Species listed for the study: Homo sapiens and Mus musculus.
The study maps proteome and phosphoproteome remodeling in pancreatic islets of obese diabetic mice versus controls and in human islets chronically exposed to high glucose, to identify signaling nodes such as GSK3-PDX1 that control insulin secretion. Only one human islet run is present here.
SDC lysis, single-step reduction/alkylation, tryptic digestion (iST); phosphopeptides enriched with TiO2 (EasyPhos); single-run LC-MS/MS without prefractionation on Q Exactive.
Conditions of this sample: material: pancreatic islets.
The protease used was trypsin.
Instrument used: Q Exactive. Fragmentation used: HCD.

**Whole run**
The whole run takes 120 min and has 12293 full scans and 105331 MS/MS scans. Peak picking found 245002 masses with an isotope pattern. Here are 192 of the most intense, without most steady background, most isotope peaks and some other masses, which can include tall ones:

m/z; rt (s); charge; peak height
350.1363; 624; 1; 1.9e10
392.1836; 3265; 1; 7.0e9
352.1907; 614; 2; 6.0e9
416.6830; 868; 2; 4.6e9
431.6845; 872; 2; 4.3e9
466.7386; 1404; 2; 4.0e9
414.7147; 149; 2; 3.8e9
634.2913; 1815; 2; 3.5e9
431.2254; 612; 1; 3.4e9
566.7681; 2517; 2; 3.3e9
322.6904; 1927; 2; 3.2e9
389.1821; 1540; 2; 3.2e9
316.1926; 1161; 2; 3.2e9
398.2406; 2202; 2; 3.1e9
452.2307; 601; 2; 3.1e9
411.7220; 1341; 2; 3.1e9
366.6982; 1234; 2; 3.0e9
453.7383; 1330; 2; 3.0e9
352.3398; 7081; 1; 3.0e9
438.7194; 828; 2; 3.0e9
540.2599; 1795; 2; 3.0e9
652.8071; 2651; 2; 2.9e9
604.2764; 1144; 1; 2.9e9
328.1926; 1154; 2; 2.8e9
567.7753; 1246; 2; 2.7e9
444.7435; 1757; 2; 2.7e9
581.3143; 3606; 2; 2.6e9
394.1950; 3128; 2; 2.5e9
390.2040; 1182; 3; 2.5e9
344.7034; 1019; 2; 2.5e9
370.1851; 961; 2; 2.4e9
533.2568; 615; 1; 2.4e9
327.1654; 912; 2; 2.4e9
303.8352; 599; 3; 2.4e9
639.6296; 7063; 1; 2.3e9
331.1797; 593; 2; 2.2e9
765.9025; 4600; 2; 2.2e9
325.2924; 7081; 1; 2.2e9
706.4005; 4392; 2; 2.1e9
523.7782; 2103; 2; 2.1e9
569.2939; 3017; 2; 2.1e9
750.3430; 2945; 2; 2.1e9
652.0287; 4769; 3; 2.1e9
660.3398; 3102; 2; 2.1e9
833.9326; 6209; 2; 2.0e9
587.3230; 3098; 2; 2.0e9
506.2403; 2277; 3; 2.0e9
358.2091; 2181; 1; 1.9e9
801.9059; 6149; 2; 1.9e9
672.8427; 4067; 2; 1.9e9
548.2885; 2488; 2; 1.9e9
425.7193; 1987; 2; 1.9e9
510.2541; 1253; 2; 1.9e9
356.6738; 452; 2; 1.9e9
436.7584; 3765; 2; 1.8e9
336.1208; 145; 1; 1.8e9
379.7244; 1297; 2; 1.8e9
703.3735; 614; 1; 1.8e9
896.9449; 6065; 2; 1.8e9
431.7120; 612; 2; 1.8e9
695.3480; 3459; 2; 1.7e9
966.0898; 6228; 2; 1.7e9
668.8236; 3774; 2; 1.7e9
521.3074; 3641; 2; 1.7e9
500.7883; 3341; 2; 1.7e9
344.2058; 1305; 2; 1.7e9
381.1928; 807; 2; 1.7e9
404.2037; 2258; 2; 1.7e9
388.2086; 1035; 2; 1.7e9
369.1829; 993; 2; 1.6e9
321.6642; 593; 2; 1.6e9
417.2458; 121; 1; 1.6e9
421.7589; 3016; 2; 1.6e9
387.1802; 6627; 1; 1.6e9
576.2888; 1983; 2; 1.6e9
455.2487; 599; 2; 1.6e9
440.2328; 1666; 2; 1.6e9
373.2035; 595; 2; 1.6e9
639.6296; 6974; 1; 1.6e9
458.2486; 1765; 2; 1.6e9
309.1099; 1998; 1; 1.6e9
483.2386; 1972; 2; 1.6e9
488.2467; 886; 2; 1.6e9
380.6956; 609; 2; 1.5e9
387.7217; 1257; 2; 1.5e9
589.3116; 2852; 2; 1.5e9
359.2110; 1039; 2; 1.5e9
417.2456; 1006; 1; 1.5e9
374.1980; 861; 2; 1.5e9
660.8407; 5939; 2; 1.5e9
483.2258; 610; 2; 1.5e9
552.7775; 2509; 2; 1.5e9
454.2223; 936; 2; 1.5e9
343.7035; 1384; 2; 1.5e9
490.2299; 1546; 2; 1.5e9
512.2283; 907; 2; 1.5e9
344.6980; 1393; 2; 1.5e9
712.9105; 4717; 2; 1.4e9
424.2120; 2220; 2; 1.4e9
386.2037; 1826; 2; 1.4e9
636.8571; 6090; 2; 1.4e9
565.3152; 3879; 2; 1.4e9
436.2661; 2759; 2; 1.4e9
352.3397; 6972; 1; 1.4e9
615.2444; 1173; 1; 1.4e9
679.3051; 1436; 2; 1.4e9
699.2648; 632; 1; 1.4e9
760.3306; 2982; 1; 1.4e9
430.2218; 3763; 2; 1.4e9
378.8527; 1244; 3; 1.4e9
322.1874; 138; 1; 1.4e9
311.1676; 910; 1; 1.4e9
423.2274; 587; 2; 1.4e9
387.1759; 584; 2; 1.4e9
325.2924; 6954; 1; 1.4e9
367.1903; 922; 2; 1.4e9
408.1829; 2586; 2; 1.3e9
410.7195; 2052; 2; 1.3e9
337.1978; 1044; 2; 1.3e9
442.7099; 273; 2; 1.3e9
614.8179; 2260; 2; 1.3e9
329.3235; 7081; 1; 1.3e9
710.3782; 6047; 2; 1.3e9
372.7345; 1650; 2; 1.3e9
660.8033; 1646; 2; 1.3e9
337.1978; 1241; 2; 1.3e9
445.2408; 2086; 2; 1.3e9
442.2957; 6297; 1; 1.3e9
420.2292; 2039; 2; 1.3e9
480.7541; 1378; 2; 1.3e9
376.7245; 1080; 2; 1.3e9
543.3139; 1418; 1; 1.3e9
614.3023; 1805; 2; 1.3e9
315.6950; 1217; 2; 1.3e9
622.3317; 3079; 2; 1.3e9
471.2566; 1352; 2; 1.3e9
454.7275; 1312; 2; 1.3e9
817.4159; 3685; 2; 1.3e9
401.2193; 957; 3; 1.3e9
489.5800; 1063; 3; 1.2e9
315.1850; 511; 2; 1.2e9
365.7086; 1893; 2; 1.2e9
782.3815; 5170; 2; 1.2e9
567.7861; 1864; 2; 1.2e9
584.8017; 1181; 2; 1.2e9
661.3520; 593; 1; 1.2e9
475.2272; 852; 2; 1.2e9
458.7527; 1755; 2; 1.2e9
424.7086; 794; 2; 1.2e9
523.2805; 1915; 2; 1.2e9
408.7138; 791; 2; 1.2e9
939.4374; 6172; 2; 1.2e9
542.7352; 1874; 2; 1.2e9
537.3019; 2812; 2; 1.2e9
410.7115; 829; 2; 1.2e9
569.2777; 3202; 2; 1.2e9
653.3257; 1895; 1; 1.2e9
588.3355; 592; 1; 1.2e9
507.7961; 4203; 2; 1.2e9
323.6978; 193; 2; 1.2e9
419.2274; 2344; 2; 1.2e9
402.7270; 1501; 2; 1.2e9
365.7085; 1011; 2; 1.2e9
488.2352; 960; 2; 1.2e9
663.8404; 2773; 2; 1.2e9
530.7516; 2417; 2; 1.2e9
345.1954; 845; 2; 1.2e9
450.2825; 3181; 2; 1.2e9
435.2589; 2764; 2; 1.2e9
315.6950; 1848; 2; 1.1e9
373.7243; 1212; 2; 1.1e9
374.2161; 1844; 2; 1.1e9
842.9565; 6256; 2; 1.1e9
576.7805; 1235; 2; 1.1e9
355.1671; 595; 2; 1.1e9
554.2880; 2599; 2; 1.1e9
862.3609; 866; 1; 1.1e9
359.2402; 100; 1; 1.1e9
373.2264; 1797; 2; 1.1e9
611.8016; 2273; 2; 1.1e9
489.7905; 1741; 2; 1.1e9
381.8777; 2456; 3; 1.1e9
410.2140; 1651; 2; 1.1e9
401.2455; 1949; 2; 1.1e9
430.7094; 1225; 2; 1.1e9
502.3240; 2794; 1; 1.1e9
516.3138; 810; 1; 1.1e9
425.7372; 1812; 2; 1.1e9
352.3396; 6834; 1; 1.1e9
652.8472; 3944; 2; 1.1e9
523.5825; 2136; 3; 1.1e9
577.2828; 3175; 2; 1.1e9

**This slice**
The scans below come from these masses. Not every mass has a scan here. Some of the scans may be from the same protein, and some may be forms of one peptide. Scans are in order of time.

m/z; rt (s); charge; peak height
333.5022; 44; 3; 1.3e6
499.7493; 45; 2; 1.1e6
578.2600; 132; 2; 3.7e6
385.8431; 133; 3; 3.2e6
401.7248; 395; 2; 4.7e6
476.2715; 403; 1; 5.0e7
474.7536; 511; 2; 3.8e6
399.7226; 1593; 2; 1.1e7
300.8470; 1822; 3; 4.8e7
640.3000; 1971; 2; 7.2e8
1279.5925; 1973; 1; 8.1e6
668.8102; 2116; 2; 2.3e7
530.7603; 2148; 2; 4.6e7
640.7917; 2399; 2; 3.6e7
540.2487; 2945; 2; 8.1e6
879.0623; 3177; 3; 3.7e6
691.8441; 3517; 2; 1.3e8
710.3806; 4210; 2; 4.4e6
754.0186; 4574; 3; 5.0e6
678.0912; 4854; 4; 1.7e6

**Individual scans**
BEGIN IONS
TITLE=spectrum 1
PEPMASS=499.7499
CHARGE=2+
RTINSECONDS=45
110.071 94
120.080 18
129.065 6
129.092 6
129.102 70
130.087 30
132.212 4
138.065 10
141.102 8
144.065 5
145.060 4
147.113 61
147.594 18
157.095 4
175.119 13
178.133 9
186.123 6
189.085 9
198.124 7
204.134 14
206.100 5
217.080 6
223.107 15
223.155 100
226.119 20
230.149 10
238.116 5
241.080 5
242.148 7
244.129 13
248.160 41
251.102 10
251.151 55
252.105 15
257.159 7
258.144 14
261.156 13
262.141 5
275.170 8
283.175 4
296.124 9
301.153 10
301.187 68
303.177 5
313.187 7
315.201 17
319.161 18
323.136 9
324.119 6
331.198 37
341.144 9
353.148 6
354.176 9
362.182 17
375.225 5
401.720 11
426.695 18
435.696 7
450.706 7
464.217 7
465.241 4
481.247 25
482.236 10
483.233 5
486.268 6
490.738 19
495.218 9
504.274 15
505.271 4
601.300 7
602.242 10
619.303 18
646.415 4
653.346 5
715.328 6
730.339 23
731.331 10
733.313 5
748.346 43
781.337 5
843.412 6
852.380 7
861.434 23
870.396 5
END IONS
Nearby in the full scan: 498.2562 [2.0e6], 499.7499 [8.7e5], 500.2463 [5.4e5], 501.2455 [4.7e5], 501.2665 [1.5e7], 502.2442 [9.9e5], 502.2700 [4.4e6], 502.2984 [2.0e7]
Peptide candidates:
* HIEN(deam)GKGDK (prob. 0.99)
From: Acyl-CoA synthetase short-chain family member 3, mitochondrial (ACSS3, Q9H6R3)
Identified fragments:
110.071,immonium H
129.102,y1-H2O
130.087,y1-NH3
147.113,y1
186.123,internal-GK
223.155,a2
244.129,y2-H2O
251.151,b2
262.141,y2
301.153,y3-H2O
319.161,y3
362.182,b3-H2O
426.695,b8^2
486.268,y5-H2O
490.738,parent-H2O^2
495.218,b4
504.274,y5
601.300,y6-H2O
619.303,y6
730.339,y7-H2O
731.331,y7-NH3
748.346,y7
843.412,y8-H2O
852.380,b8
861.434,y8

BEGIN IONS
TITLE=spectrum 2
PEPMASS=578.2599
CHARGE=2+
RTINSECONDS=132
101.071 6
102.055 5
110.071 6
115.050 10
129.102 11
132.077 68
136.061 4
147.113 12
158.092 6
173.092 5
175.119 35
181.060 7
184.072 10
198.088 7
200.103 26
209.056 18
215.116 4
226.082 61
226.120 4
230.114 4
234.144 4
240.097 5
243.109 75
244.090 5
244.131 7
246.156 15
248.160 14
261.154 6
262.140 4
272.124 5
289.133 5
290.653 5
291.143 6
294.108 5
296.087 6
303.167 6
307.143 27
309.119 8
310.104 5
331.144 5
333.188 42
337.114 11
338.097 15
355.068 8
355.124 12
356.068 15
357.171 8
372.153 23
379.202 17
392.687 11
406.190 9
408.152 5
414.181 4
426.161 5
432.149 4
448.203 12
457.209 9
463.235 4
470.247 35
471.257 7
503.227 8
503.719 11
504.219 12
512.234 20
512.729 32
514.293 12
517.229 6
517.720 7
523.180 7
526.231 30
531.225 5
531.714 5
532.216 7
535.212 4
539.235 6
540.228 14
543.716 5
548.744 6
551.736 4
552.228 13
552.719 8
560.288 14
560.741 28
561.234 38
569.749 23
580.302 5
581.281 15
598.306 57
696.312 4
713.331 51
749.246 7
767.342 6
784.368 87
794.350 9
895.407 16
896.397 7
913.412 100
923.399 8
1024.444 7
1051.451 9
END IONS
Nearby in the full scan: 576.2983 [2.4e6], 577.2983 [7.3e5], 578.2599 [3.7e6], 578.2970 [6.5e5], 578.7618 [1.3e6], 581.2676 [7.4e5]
Peptide candidates:
* NQEADQHSAR (prob. 0.99)
From: Brefeldin A-inhibited guanine nucleotide-exchange protein 3 (ARFGEF3, Q5TH69)
Identified fragments:
101.071,immonium Q
102.055,immonium E
110.071,immonium H
158.092,y1-NH3
175.119,y1
215.116,a2
226.082,b2-NH3
243.109,b2
244.090,internal-DQ
246.156,y2
290.653,y5-H2O^2
291.143,y5-NH3^2
333.188,y3
355.124,b3-NH3
357.171,y6^2
372.153,b3
392.687,y7^2
426.161,b4-NH3
448.203,y8-H2O^2
457.209,y8^2
470.247,y4
512.234,y9-H2O^2
512.729,y9-NH3^2
569.749,parent-NH3^2
581.281,y5-NH3
598.306,y5
713.331,y6
767.342,y7-NH3
784.368,y7
895.407,y8-H2O
913.412,y8
1024.444,y9-NH3

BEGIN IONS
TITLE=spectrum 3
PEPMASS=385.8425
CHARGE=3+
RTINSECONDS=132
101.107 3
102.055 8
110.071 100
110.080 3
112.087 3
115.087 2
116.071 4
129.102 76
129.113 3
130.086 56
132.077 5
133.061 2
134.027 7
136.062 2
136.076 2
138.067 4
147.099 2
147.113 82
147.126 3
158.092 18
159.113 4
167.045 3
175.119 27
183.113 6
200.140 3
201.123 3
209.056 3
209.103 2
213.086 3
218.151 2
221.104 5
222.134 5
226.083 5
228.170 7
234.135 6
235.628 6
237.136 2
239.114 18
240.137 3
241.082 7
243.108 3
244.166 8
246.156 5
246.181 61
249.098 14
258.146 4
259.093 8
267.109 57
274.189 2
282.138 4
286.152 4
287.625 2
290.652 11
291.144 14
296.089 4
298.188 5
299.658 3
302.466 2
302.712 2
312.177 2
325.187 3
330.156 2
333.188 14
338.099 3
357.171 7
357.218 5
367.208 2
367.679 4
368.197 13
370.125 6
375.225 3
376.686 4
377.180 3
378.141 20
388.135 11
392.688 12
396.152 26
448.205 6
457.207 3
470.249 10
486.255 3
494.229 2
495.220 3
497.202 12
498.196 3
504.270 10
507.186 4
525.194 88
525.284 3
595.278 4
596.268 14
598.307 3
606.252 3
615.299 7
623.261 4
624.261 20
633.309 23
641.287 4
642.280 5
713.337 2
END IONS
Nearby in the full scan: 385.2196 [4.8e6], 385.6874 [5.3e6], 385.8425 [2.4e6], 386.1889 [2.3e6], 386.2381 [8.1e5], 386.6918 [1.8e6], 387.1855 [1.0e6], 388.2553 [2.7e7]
Same neutral mass as scan 2, at another charge and at about the same time. The peaks in common include scan 2's y2, y3, y4, y5, y6, y6^2, y7^2 and y8^2.
Peptide candidates:
* NQEADQHSAR (prob. 0.99)
From: Brefeldin A-inhibited guanine nucleotide-exchange protein 3 (ARFGEF3, Q5TH69)
Identified fragments:
102.055,immonium E
110.071,immonium H
112.087,immonium R-NH3
129.113,immonium R
158.092,y1-NH3
175.119,y1
226.083,b2-NH3
235.628,y4^2
243.108,b2
246.156,y2
290.652,y5-H2O^2
291.144,y5-NH3^2
299.658,y5^2
333.188,y3
357.171,y6^2
392.688,y7^2
448.205,y8-H2O^2
457.207,y8^2
470.249,y4
598.307,y5
713.337,y6

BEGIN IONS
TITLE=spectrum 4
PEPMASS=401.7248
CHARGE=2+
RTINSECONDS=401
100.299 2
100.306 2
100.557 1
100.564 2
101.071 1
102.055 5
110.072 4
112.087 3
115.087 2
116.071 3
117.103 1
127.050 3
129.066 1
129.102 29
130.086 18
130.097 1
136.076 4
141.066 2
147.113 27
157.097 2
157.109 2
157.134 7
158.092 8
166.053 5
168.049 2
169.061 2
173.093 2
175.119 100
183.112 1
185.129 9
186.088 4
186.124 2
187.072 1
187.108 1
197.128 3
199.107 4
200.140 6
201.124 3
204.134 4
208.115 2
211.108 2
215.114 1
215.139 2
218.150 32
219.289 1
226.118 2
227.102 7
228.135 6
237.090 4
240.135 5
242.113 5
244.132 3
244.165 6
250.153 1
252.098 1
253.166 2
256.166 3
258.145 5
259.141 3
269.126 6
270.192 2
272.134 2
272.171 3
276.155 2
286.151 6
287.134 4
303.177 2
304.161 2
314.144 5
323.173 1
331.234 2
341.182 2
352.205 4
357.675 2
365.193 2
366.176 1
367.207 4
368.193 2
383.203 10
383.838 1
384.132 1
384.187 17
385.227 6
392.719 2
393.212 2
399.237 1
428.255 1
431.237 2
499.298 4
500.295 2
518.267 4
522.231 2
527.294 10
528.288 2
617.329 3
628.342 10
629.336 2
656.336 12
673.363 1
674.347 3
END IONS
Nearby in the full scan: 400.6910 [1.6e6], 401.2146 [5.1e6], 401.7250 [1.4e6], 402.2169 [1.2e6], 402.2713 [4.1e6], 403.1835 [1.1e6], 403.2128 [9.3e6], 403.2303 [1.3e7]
Peptide candidates:
* KGVQGGEK (prob. 0.90)
From: Testis-specific Y-encoded-like protein 1 (TSPYL1, Q9H0U9)
Identified fragments:
101.071,immonium Q
102.055,immonium E
129.102,y1-H2O
130.086,y1-NH3
147.113,y1
186.124,b2
258.145,y2-H2O
276.155,y2
392.719,parent-H2O^2
393.212,parent-NH3^2
499.298,a6
527.294,b6
617.329,y6
628.342,a7
656.336,b7
674.347,y7

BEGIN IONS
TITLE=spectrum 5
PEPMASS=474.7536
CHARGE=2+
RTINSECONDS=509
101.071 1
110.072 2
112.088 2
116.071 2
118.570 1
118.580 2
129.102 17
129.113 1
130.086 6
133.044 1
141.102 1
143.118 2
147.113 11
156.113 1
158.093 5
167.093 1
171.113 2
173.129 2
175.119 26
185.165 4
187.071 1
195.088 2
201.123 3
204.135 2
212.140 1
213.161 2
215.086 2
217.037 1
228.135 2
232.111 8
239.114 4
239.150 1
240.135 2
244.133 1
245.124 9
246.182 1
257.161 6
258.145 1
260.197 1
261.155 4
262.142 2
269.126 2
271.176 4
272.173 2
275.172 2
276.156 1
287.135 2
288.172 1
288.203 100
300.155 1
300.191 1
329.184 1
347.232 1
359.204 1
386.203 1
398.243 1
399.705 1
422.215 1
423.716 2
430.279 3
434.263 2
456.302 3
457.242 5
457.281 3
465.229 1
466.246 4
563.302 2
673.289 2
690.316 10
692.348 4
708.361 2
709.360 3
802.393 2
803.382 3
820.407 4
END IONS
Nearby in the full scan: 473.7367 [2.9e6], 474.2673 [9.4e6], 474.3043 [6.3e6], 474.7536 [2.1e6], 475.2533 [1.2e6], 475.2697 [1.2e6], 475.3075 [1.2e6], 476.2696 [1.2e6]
Peptide candidates:
* KQEESSLK (prob. 0.90)
From: Serine/threonine-protein kinase WNK1 (WNK1, Q9H4A3)
Identified fragments:
101.071,immonium Q
129.102,y1-H2O
130.086,y1-NH3
147.113,y1
239.150,b2-H2O
240.135,b2-NH3
257.161,b2
260.197,y2
347.232,y3
386.203,b3
434.263,y4
466.246,parent-NH3^2
563.302,y5
692.348,y6
802.393,b7
803.382,y7-NH3
820.407,y7

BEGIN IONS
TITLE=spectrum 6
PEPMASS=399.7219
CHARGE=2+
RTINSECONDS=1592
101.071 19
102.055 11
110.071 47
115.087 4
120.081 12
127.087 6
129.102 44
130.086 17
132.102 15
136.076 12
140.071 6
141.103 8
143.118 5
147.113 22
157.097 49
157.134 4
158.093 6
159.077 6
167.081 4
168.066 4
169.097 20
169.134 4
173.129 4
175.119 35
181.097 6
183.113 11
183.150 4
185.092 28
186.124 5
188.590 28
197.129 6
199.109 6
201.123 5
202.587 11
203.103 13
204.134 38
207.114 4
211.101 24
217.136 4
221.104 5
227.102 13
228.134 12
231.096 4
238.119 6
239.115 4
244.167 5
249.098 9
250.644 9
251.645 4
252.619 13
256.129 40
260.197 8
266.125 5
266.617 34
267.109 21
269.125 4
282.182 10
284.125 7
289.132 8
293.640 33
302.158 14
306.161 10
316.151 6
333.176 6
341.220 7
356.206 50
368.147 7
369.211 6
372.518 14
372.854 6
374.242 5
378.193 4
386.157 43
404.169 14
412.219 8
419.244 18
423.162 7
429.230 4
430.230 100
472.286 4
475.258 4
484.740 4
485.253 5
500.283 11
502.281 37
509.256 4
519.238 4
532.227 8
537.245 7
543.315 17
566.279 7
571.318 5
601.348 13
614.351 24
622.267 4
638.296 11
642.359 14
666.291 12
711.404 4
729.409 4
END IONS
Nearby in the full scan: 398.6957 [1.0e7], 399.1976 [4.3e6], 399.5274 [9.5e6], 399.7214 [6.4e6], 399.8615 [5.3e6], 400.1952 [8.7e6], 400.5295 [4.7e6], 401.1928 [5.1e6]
Peptide candidates:
* SPAIPEGK (prob. 0.99)
From: Brefeldin A-inhibited guanine nucleotide-exchange protein 3 (ARFGEF3, Q5TH69)
Identified fragments:
102.055,immonium E
129.102,y1-H2O
130.086,y1-NH3
147.113,y1
157.097,a2
167.081,b2-H2O
185.092,b2
186.124,y2-H2O
204.134,y2
228.134,a3
238.119,b3-H2O
256.129,b3
282.182,internal-PAI
284.125,internal-PEG
316.151,y3-NH3
333.176,y3
341.220,a4
356.206,y7^2
369.211,b4
412.219,y4-H2O
430.230,y4
543.315,y5
614.351,y6
711.404,y7
Apparently also in the isolation window: HEHQVM(ox)LMR, 3+, precursor 399.53. Ions: y1 175.119, b2 267.109, y2 306.161, b3 404.169, y3 419.244, b4 532.227, y4 566.279

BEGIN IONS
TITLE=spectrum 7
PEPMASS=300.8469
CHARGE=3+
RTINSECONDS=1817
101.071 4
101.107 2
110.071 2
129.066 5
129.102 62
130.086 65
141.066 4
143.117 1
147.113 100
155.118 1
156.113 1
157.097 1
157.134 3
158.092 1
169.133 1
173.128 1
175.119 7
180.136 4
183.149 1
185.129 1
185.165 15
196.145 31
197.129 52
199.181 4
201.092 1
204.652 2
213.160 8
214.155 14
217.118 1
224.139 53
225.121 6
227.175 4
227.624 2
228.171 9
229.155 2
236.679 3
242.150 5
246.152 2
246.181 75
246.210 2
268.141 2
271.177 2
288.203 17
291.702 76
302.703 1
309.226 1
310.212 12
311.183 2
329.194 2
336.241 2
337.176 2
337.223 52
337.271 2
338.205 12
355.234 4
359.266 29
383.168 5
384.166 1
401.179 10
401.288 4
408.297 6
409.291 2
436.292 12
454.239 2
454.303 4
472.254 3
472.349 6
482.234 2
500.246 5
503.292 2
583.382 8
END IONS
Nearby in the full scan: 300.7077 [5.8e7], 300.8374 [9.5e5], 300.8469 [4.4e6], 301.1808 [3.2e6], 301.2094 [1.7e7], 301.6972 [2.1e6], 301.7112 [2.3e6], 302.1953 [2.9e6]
Peptide candidates: no reliable match

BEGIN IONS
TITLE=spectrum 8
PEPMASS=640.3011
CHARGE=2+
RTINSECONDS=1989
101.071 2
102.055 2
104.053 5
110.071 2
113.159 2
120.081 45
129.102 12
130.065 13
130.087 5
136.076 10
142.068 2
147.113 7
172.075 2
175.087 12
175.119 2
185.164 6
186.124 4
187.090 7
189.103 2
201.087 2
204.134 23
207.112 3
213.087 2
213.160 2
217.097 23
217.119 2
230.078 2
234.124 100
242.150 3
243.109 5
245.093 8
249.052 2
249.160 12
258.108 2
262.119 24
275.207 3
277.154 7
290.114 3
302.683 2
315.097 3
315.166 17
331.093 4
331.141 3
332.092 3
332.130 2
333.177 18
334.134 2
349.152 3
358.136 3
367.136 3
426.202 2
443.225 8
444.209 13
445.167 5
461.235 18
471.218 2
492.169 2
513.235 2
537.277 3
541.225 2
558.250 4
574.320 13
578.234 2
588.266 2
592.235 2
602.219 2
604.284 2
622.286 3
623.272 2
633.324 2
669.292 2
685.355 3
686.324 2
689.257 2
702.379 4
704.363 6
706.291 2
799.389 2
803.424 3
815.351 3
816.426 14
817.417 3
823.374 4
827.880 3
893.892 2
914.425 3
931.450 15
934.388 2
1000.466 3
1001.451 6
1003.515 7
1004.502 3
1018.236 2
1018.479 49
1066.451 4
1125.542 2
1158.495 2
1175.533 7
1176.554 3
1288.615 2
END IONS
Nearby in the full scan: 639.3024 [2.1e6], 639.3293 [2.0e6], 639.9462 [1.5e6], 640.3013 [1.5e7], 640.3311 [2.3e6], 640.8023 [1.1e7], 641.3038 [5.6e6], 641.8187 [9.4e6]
Peptide candidates:
* NFSDNQLQEGK (prob. 0.99)
From: Transgelin-2 (TAGLN2, P37802)
Identified fragments:
101.071,immonium Q
102.055,immonium E
120.081,immonium F
129.102,y1-H2O
130.087,y1-NH3
147.113,y1
186.124,y2-H2O
204.134,y2
230.078,internal-DN
234.124,a2
242.150,internal-QL
243.109,internal-NQ
245.093,b2-NH3
258.108,internal-QE
262.119,b2
315.166,y3-H2O
331.141,b3-H2O
333.177,y3
349.152,b3
358.136,internal-DNQ
443.225,y4-H2O
444.209,y4-NH3
445.167,internal-SDNQ
461.235,y4
471.218,internal-DNQL
574.320,y5
685.355,y6-NH3
689.257,b6-NH3
702.379,y6
799.389,y7-NH3
816.426,y7
914.425,y8-NH3
931.450,y8
1000.466,y9-H2O
1001.451,y9-NH3
1018.479,y9

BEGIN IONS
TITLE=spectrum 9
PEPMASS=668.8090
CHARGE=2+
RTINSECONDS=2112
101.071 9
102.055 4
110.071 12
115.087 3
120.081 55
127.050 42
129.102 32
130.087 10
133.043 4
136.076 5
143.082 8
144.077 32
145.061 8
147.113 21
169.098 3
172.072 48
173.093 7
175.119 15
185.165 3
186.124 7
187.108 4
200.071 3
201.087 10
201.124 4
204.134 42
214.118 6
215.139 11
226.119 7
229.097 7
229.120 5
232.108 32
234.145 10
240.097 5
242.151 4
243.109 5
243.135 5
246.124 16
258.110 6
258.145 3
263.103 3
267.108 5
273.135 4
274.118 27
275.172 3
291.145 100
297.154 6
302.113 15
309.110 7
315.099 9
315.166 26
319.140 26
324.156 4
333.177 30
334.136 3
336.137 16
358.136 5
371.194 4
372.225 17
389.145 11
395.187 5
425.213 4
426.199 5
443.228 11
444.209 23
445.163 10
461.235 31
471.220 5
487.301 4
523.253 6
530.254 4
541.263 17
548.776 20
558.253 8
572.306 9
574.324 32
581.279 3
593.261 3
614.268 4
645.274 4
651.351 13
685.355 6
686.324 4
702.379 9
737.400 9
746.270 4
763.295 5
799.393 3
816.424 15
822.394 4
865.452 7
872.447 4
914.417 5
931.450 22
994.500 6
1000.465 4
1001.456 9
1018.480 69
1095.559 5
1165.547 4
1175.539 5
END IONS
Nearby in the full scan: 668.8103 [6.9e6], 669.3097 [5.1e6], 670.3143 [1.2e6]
Compared with scan 8, this peptide measures about 57.02 Da heavier. Shared peaks include that scan's y2, y3, y4, y5, y6, y7, y8 and y9. Moved by the same mass: scan 8's b2 to 319.140.
Peptide candidates:
* (cam)-NFSDNQLQEGK (prob. 0.80)
* anything else (prob. 0.20)
From: Transgelin-2 (TAGLN2, P37802), if the peptide is right
Identified fragments:
101.071,immonium Q
102.055,immonium E
120.081,immonium F
129.102,y1-H2O
130.087,y1-NH3
144.077,a1
147.113,y1
172.072,b1
186.124,y2-H2O
187.108,y2-NH3
204.134,y2
240.097,internal-QE-H2O
242.151,internal-QL
243.109,internal-NQ
258.110,internal-QE
291.145,a2
302.113,b2-NH3
315.166,y3-H2O
319.140,b2
333.177,y3
358.136,internal-DNQ
371.194,internal-LQE
389.145,b3-NH3
443.228,y4-H2O
444.209,y4-NH3
461.235,y4
471.220,internal-DNQL
574.324,y5
685.355,y6-NH3
702.379,y6
746.270,b6-NH3
763.295,b6
799.393,y7-NH3
816.424,y7
914.417,y8-NH3
931.450,y8
1000.465,y9-H2O
1001.456,y9-NH3
1018.480,y9
1165.547,y10

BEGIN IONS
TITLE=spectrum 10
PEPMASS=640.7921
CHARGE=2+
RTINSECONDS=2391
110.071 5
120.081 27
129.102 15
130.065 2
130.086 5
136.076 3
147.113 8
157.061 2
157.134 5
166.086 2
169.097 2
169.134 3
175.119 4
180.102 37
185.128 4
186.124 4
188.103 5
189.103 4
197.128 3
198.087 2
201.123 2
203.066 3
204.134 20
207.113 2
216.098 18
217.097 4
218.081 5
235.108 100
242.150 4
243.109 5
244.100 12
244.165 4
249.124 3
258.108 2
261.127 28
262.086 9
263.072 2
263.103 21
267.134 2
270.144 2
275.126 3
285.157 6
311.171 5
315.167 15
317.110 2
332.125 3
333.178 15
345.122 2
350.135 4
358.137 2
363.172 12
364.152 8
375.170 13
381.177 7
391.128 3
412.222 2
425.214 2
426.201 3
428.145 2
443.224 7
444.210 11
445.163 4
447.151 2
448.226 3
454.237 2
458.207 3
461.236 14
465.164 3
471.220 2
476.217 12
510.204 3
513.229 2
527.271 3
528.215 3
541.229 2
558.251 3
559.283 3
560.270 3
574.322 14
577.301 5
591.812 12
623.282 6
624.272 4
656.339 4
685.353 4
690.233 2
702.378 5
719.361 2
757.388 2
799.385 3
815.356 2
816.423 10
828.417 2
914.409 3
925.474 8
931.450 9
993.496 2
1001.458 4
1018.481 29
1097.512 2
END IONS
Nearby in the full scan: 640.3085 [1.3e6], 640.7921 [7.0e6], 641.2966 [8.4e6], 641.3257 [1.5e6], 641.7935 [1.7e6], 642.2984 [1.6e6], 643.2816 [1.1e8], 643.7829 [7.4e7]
Compared with scan 8, the neutral mass is about 0.98 Da heavier. Shared peaks include that scan's y2, y3, y4, y5, y6, y7, y8 and y9. Shifted by that mass: scan 8's b2 to 263.103, b3 to 350.135.
Peptide candidates:
* N(deam)FSDNQLQEGK (prob. 0.99)
From: Transgelin-2 (TAGLN2, P37802)
Identified fragments:
120.081,immonium F
129.102,y1-H2O
130.086,y1-NH3
147.113,y1
186.124,y2-H2O
203.066,internal-SD
204.134,y2
235.108,a2
242.150,internal-QL
243.109,internal-NQ
258.108,internal-QE
263.103,b2
315.167,y3-H2O
317.110,internal-SDN
332.125,b3-H2O
333.178,y3
350.135,b3
358.137,internal-DNQ
443.224,y4-H2O
444.210,y4-NH3
447.151,b4-H2O
461.236,y4
465.164,b4
471.220,internal-DNQL
574.322,y5
685.353,y6-NH3
690.233,b6-NH3
702.378,y6
816.423,y7
931.450,y8
1001.458,y9-NH3
1018.481,y9

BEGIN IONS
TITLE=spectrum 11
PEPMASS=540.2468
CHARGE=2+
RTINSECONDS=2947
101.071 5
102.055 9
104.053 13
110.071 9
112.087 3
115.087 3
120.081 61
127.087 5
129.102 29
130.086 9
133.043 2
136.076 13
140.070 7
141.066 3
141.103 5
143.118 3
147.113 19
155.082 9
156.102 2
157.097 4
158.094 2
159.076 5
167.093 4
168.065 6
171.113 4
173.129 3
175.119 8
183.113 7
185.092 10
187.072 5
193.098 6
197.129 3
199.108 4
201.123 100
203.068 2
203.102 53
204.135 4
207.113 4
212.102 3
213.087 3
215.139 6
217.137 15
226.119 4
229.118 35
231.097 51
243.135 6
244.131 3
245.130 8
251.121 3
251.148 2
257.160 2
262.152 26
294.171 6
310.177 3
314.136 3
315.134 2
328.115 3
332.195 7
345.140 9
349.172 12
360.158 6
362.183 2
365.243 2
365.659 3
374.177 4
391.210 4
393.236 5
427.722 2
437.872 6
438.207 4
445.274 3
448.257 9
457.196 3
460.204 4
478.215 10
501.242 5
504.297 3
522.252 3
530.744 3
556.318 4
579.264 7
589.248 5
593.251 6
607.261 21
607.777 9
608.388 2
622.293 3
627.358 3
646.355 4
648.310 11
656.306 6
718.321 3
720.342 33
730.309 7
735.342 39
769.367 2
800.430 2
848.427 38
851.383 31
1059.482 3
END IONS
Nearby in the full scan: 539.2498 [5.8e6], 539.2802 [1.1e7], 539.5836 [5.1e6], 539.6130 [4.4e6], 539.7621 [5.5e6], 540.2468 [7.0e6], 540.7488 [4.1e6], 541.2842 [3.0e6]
Peptide candidates:
* DLMLEESDK (prob. 0.90)
From: DnaJ homolog subfamily C member 12 (DNAJC12, Q9UKB3)
Identified fragments:
102.055,immonium E
104.053,immonium M
129.102,y1-H2O
130.086,y1-NH3
147.113,y1
201.123,a2
229.118,b2
231.097,y4-NH3^2
244.131,y2-H2O
349.172,y3
360.158,b3
374.177,internal-MLE
460.204,y4-H2O
478.215,y4
589.248,y5-H2O
607.261,y5
720.342,y6
851.383,y7

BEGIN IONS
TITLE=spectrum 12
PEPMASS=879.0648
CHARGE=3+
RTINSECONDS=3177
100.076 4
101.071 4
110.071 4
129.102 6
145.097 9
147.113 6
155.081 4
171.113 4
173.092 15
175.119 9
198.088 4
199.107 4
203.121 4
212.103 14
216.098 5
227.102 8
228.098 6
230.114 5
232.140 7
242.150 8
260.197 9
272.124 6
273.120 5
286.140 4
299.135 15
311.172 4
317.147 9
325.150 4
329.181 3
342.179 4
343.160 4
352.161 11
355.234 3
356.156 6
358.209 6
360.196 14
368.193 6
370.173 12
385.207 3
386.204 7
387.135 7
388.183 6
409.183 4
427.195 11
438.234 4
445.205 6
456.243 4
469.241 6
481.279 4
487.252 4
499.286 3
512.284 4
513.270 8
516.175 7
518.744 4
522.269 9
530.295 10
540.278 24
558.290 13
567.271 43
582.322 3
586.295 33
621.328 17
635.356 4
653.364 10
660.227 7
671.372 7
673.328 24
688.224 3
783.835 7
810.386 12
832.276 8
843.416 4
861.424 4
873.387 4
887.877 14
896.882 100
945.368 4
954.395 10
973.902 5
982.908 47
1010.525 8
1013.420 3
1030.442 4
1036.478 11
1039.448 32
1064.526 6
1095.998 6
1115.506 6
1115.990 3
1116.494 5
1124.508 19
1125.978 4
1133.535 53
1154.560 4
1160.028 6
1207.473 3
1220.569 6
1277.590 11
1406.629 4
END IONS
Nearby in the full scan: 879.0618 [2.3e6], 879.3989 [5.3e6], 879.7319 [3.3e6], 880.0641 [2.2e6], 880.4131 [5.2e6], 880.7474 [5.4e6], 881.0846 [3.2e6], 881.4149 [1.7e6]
Peptide candidates:
* ATGSAGLLGDPEC(cam)EGSPPEHSPEQGR (prob. 0.99)
From: Brefeldin A-inhibited guanine nucleotide-exchange protein 3 (ARFGEF3, Q5TH69)
Identified fragments:
101.071,immonium Q
110.071,immonium H
145.097,a2
155.081,b2-H2O
171.113,internal-GL
173.092,b2
175.119,y1
198.088,internal-GSA-H2O
199.107,internal-PE-CO
212.103,b3-H2O
216.098,internal-GSA
227.102,internal-PE
230.114,b3
232.140,y2
242.150,internal-AGL
273.120,internal-GSAG
286.140,internal-LGD
299.135,b4-H2O
317.147,b4
329.181,internal-SAGL
355.234,internal-AGLL
360.196,y3
370.173,b5-H2O
387.135,internal-PEC(cam)
388.183,b5
427.195,b6-H2O
445.205,b6
516.175,internal-PEC(cam)E
518.744,y9^2
530.295,a7
540.278,b7-H2O
558.290,b7
567.271,y10^2
586.295,y5
653.364,b8-H2O
660.227,internal-PEC(cam)EGS
671.372,b8
673.328,y6
783.835,y14^2
810.386,y7
843.416,b10
873.387,parent-NH3^3
887.877,y16-H2O^2
896.882,y16^2
954.395,y17^2
973.902,y18-H2O^2
982.908,y18^2
1030.442,y19-H2O^2
1036.478,y9
1039.448,y19^2
1095.998,y20^2
1115.990,y21-NH3^2
1116.494,y21-NH3^2 13C
1124.508,y21^2
1133.535,y10
1160.028,y22^2
1220.569,y11
1277.590,y12
1406.629,y13

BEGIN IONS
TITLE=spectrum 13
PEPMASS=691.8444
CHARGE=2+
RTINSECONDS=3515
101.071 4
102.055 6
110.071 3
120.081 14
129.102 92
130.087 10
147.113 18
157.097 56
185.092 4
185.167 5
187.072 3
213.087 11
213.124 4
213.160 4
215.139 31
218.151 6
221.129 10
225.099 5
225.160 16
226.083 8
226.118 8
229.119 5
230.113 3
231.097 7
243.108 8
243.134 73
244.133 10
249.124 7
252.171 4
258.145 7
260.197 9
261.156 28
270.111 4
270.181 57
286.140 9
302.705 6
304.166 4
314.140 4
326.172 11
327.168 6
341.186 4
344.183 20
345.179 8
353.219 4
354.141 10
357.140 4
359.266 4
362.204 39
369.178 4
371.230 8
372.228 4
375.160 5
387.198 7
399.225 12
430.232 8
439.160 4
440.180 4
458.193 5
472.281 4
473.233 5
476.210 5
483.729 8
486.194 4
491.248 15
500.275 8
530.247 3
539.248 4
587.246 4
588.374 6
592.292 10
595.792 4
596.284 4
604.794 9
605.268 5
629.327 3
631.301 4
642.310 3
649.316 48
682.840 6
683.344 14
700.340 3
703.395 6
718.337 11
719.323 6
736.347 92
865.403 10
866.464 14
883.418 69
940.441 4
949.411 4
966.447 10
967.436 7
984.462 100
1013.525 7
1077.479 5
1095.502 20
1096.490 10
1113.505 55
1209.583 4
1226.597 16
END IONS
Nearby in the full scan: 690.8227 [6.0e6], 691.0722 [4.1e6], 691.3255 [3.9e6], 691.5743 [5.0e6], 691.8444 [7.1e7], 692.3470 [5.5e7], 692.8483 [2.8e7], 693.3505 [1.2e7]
Peptide candidates:
* GVLETFSGTETNK (prob. 0.99)
From: GTP:AMP phosphotransferase AK3, mitochondrial (AK3, Q9UIJ7)
Identified fragments:
102.055,immonium E
120.081,immonium F
129.102,a2
130.087,y1-NH3
147.113,y1
157.097,b2
185.167,internal-VL-CO
213.087,internal-ET-H2O
213.160,internal-VL
215.139,internal-LE-CO
221.129,internal-TF-CO
231.097,internal-ET
243.134,internal-LE
244.133,y2-NH3
249.124,internal-TF
252.171,b3-H2O
261.156,y2
270.181,b3
326.172,internal-LET-H2O
344.183,internal-LET
345.179,y3-NH3
362.204,y3
371.230,a4
399.225,b4
473.233,y4-H2O
483.729,y9-H2O^2
491.248,y4
500.275,b5
592.292,y5
604.794,y11-H2O^2
629.327,b6-H2O
631.301,y6-H2O
649.316,y6
682.840,parent-H2O^2
718.337,y7-H2O
719.323,y7-NH3
736.347,y7
865.403,y8-H2O
883.418,y8
966.447,y9-H2O
967.436,y9-NH3
984.462,y9
1095.502,y10-H2O
1096.490,y10-NH3
1113.505,y10
1226.597,y11
Apparently also in the isolation window: QNQFYDTQVIK, 2+, precursor 692.35. Ions: b2 243.108, y2 260.197, y3 359.266, y5 588.374, y6 703.395, y7 866.464, y8 1013.525

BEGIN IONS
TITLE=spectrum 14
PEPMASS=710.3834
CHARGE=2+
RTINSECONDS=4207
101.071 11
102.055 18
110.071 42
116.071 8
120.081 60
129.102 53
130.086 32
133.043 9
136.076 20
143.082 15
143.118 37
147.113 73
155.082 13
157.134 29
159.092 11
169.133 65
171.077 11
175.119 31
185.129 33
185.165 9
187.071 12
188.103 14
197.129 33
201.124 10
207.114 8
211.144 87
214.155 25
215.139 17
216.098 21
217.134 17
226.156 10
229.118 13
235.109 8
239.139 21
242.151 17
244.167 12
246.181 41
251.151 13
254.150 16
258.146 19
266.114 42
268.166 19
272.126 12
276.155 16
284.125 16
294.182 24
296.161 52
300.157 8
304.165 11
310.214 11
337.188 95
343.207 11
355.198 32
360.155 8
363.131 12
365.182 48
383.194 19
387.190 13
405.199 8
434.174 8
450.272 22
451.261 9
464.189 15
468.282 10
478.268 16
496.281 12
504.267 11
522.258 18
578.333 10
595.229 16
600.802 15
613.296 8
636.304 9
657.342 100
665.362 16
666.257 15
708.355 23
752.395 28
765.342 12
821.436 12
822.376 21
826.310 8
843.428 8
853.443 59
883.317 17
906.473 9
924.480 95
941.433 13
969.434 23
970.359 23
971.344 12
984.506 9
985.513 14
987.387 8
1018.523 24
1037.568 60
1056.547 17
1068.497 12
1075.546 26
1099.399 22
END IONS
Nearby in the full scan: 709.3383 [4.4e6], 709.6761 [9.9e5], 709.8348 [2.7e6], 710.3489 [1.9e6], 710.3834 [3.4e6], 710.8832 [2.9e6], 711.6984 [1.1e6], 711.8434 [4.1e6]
Peptide candidates:
* EGPVLATSSGAGVFK (prob. 0.90)
From: Serine/threonine-protein kinase WNK1 (WNK1, Q9H4A3)
Identified fragments:
102.055,a1
120.081,immonium F
129.102,y1-H2O
130.086,y1-NH3
147.113,y1
187.071,b2
216.098,internal-SGA
254.150,internal-GPV
266.114,b3-H2O
284.125,b3
294.182,y2
304.165,internal-GVF
310.214,internal-PVL
355.198,a4
365.182,b4-H2O
383.194,b4
450.272,y4
468.282,a5
478.268,b5-H2O
496.281,b5
578.333,y6
665.362,y7
752.395,y8
853.443,y9
906.473,y10-H2O
924.480,y10
1037.568,y11

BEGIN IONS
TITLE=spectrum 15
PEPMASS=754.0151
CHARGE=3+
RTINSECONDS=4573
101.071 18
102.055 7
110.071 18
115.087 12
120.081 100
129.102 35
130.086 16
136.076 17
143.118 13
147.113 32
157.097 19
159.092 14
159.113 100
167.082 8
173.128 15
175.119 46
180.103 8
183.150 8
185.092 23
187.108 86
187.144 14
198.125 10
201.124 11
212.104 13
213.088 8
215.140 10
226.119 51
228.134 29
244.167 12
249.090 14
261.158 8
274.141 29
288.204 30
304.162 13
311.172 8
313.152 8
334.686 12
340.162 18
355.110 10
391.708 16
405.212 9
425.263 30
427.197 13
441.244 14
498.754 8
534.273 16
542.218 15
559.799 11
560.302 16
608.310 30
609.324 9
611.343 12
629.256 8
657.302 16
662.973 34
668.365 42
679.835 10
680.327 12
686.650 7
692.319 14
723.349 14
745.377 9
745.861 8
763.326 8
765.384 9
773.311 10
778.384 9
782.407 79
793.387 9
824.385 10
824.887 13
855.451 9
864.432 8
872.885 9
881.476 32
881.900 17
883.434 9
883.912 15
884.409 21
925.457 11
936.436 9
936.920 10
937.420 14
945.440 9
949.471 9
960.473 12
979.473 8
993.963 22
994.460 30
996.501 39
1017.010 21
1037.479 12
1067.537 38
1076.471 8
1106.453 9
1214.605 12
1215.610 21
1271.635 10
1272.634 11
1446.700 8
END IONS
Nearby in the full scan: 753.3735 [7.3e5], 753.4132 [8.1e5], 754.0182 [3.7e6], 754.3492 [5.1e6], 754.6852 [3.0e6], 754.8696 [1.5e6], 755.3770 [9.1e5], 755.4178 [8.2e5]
Peptide candidates:
* SVSPQNSDSSGFADVNGWHLR (prob. 0.99)
From: DnaJ homolog subfamily C member 12 (DNAJC12, Q9UKB3)
Identified fragments:
101.071,immonium Q
110.071,immonium H
120.081,immonium F
157.097,internal-SP-CO
159.092,immonium W
159.113,a2
167.082,internal-SP-H2O
175.119,y1
185.092,internal-SP
187.108,b2
198.125,internal-PQ-CO
226.119,internal-PQ
274.141,b3
288.204,y2
313.152,internal-SPQ
334.686,y5^2
340.162,internal-PQN
391.708,y6^2
425.263,y3
427.197,internal-SPQN
441.244,y7^2
498.754,y8^2
534.273,y9^2
542.218,internal-PQNSD
611.343,y4
629.256,internal-PQNSDS
662.973,y18^3
668.365,y5
679.835,y12^2
723.349,y13^2
765.384,y6-NH3
782.407,y6
824.385,y15^2
824.887,y15^2 13C
872.885,y16-NH3^2
881.476,y7
936.436,y17-H2O^2
936.920,y17-NH3^2
937.420,y17-NH3^2 13C
945.440,y17^2
979.473,y8-NH3
993.963,y18^2
994.460,y18^2 13C
996.501,y8
1037.479,y19^2
1067.537,y9
1214.605,y10
1271.635,y11
1272.634,y11 13C

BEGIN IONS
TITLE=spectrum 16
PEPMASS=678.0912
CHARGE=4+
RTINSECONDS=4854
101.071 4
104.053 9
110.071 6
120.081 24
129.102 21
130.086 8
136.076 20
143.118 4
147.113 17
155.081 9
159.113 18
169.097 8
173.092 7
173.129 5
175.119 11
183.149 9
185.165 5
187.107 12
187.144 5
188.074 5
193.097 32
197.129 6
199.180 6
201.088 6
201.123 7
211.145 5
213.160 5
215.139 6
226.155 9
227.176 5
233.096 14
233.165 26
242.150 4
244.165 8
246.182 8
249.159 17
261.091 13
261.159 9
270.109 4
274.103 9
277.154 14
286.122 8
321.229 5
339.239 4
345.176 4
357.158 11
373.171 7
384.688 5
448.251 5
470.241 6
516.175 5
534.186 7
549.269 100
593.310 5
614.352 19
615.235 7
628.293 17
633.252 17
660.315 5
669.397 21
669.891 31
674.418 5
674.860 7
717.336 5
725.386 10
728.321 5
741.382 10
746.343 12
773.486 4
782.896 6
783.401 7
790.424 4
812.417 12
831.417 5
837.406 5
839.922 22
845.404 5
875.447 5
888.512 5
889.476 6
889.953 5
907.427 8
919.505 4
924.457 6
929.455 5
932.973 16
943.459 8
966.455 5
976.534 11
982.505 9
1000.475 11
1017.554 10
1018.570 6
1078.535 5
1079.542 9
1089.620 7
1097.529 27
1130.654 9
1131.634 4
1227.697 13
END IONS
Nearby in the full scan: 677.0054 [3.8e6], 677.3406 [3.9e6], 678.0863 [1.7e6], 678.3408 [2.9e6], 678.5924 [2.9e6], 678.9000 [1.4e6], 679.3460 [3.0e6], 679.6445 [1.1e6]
Peptide candidates:
* METGDVIVSVNDTC(cam)VLGHTHAQVVK (prob. 0.99)
From: Membrane-associated guanylate kinase, WW and PDZ domain-containing protein 1 (MAGI1, Q96QZ7)
Identified fragments:
101.071,immonium Q
104.053,immonium M
110.071,immonium H
129.102,y1-H2O
130.086,y1-NH3
147.113,y1
173.129,y3^2
233.096,a2
246.182,y2
261.091,b2
274.103,internal-TGD
373.171,internal-TGDV
516.175,b5-H2O
534.186,b5
593.310,y16^3
633.252,b6
674.860,y12^2
725.386,y13^2
728.321,b7-H2O
746.343,b7
782.896,y14^2
783.401,y22^3
831.417,y15-NH3^2
839.922,y15^2
845.404,b8
919.505,y8
924.457,y17-NH3^2
932.973,y17^2
976.534,y9
982.505,y18^2
1089.620,y10
Apparently also in the isolation window: KPIEDVLLSSVR, 2+, precursor 678.40. Ions: y1 175.119, b2 226.155, b3 339.239, y4 448.251, y6 674.418, y7 773.486, y8 888.512, y9 1017.554, y11 1227.697

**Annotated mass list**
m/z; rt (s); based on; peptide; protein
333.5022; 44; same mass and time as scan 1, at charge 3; HIEN(deam)GKGDK; ACSS3
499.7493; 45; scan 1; HIEN(deam)GKGDK; ACSS3
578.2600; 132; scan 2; NQEADQHSAR; ARFGEF3
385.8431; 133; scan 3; NQEADQHSAR; ARFGEF3
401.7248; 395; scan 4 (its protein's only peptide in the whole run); KGVQGGEK; TSPYL1 (rests on one peptide)
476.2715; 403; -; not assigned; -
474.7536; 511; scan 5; KQEESSLK; WNK1
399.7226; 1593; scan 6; SPAIPEGK; ARFGEF3
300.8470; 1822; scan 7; not assigned; -
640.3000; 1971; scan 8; NFSDNQLQEGK; TAGLN2
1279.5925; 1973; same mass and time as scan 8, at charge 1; NFSDNQLQEGK; TAGLN2
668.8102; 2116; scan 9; (cam)-NFSDNQLQEGK (uncertain); TAGLN2, if the peptide is right
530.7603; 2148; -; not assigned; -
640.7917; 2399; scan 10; N(deam)FSDNQLQEGK; TAGLN2
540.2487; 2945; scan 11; DLMLEESDK; DNAJC12
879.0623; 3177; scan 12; ATGSAGLLGDPEC(cam)EGSPPEHSPEQGR; ARFGEF3
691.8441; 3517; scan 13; GVLETFSGTETNK; AK3
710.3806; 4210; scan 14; EGPVLATSSGAGVFK; WNK1
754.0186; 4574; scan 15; SVSPQNSDSSGFADVNGWHLR; DNAJC12
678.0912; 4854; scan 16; METGDVIVSVNDTC(cam)VLGHTHAQVVK; MAGI1

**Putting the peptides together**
- Scans 2, 3, 6 and 12: 3 peptides of Brefeldin A-inhibited guanine nucleotide-exchange protein 3 (ARFGEF3, Q5TH69). These scans cover residues 538-545, 665-674 and 1046-1071 of its 2177 residues.
- Scans 5 and 14: 2 peptides of Serine/threonine-protein kinase WNK1 (WNK1, Q9H4A3). These scans cover residues 583-590 and 1842-1856 of its 2382 residues.
- Scans 11 and 15: 2 peptides of DnaJ homolog subfamily C member 12 (DNAJC12, Q9UKB3). These scans cover residues 110-118 and 158-178 of its 198 residues.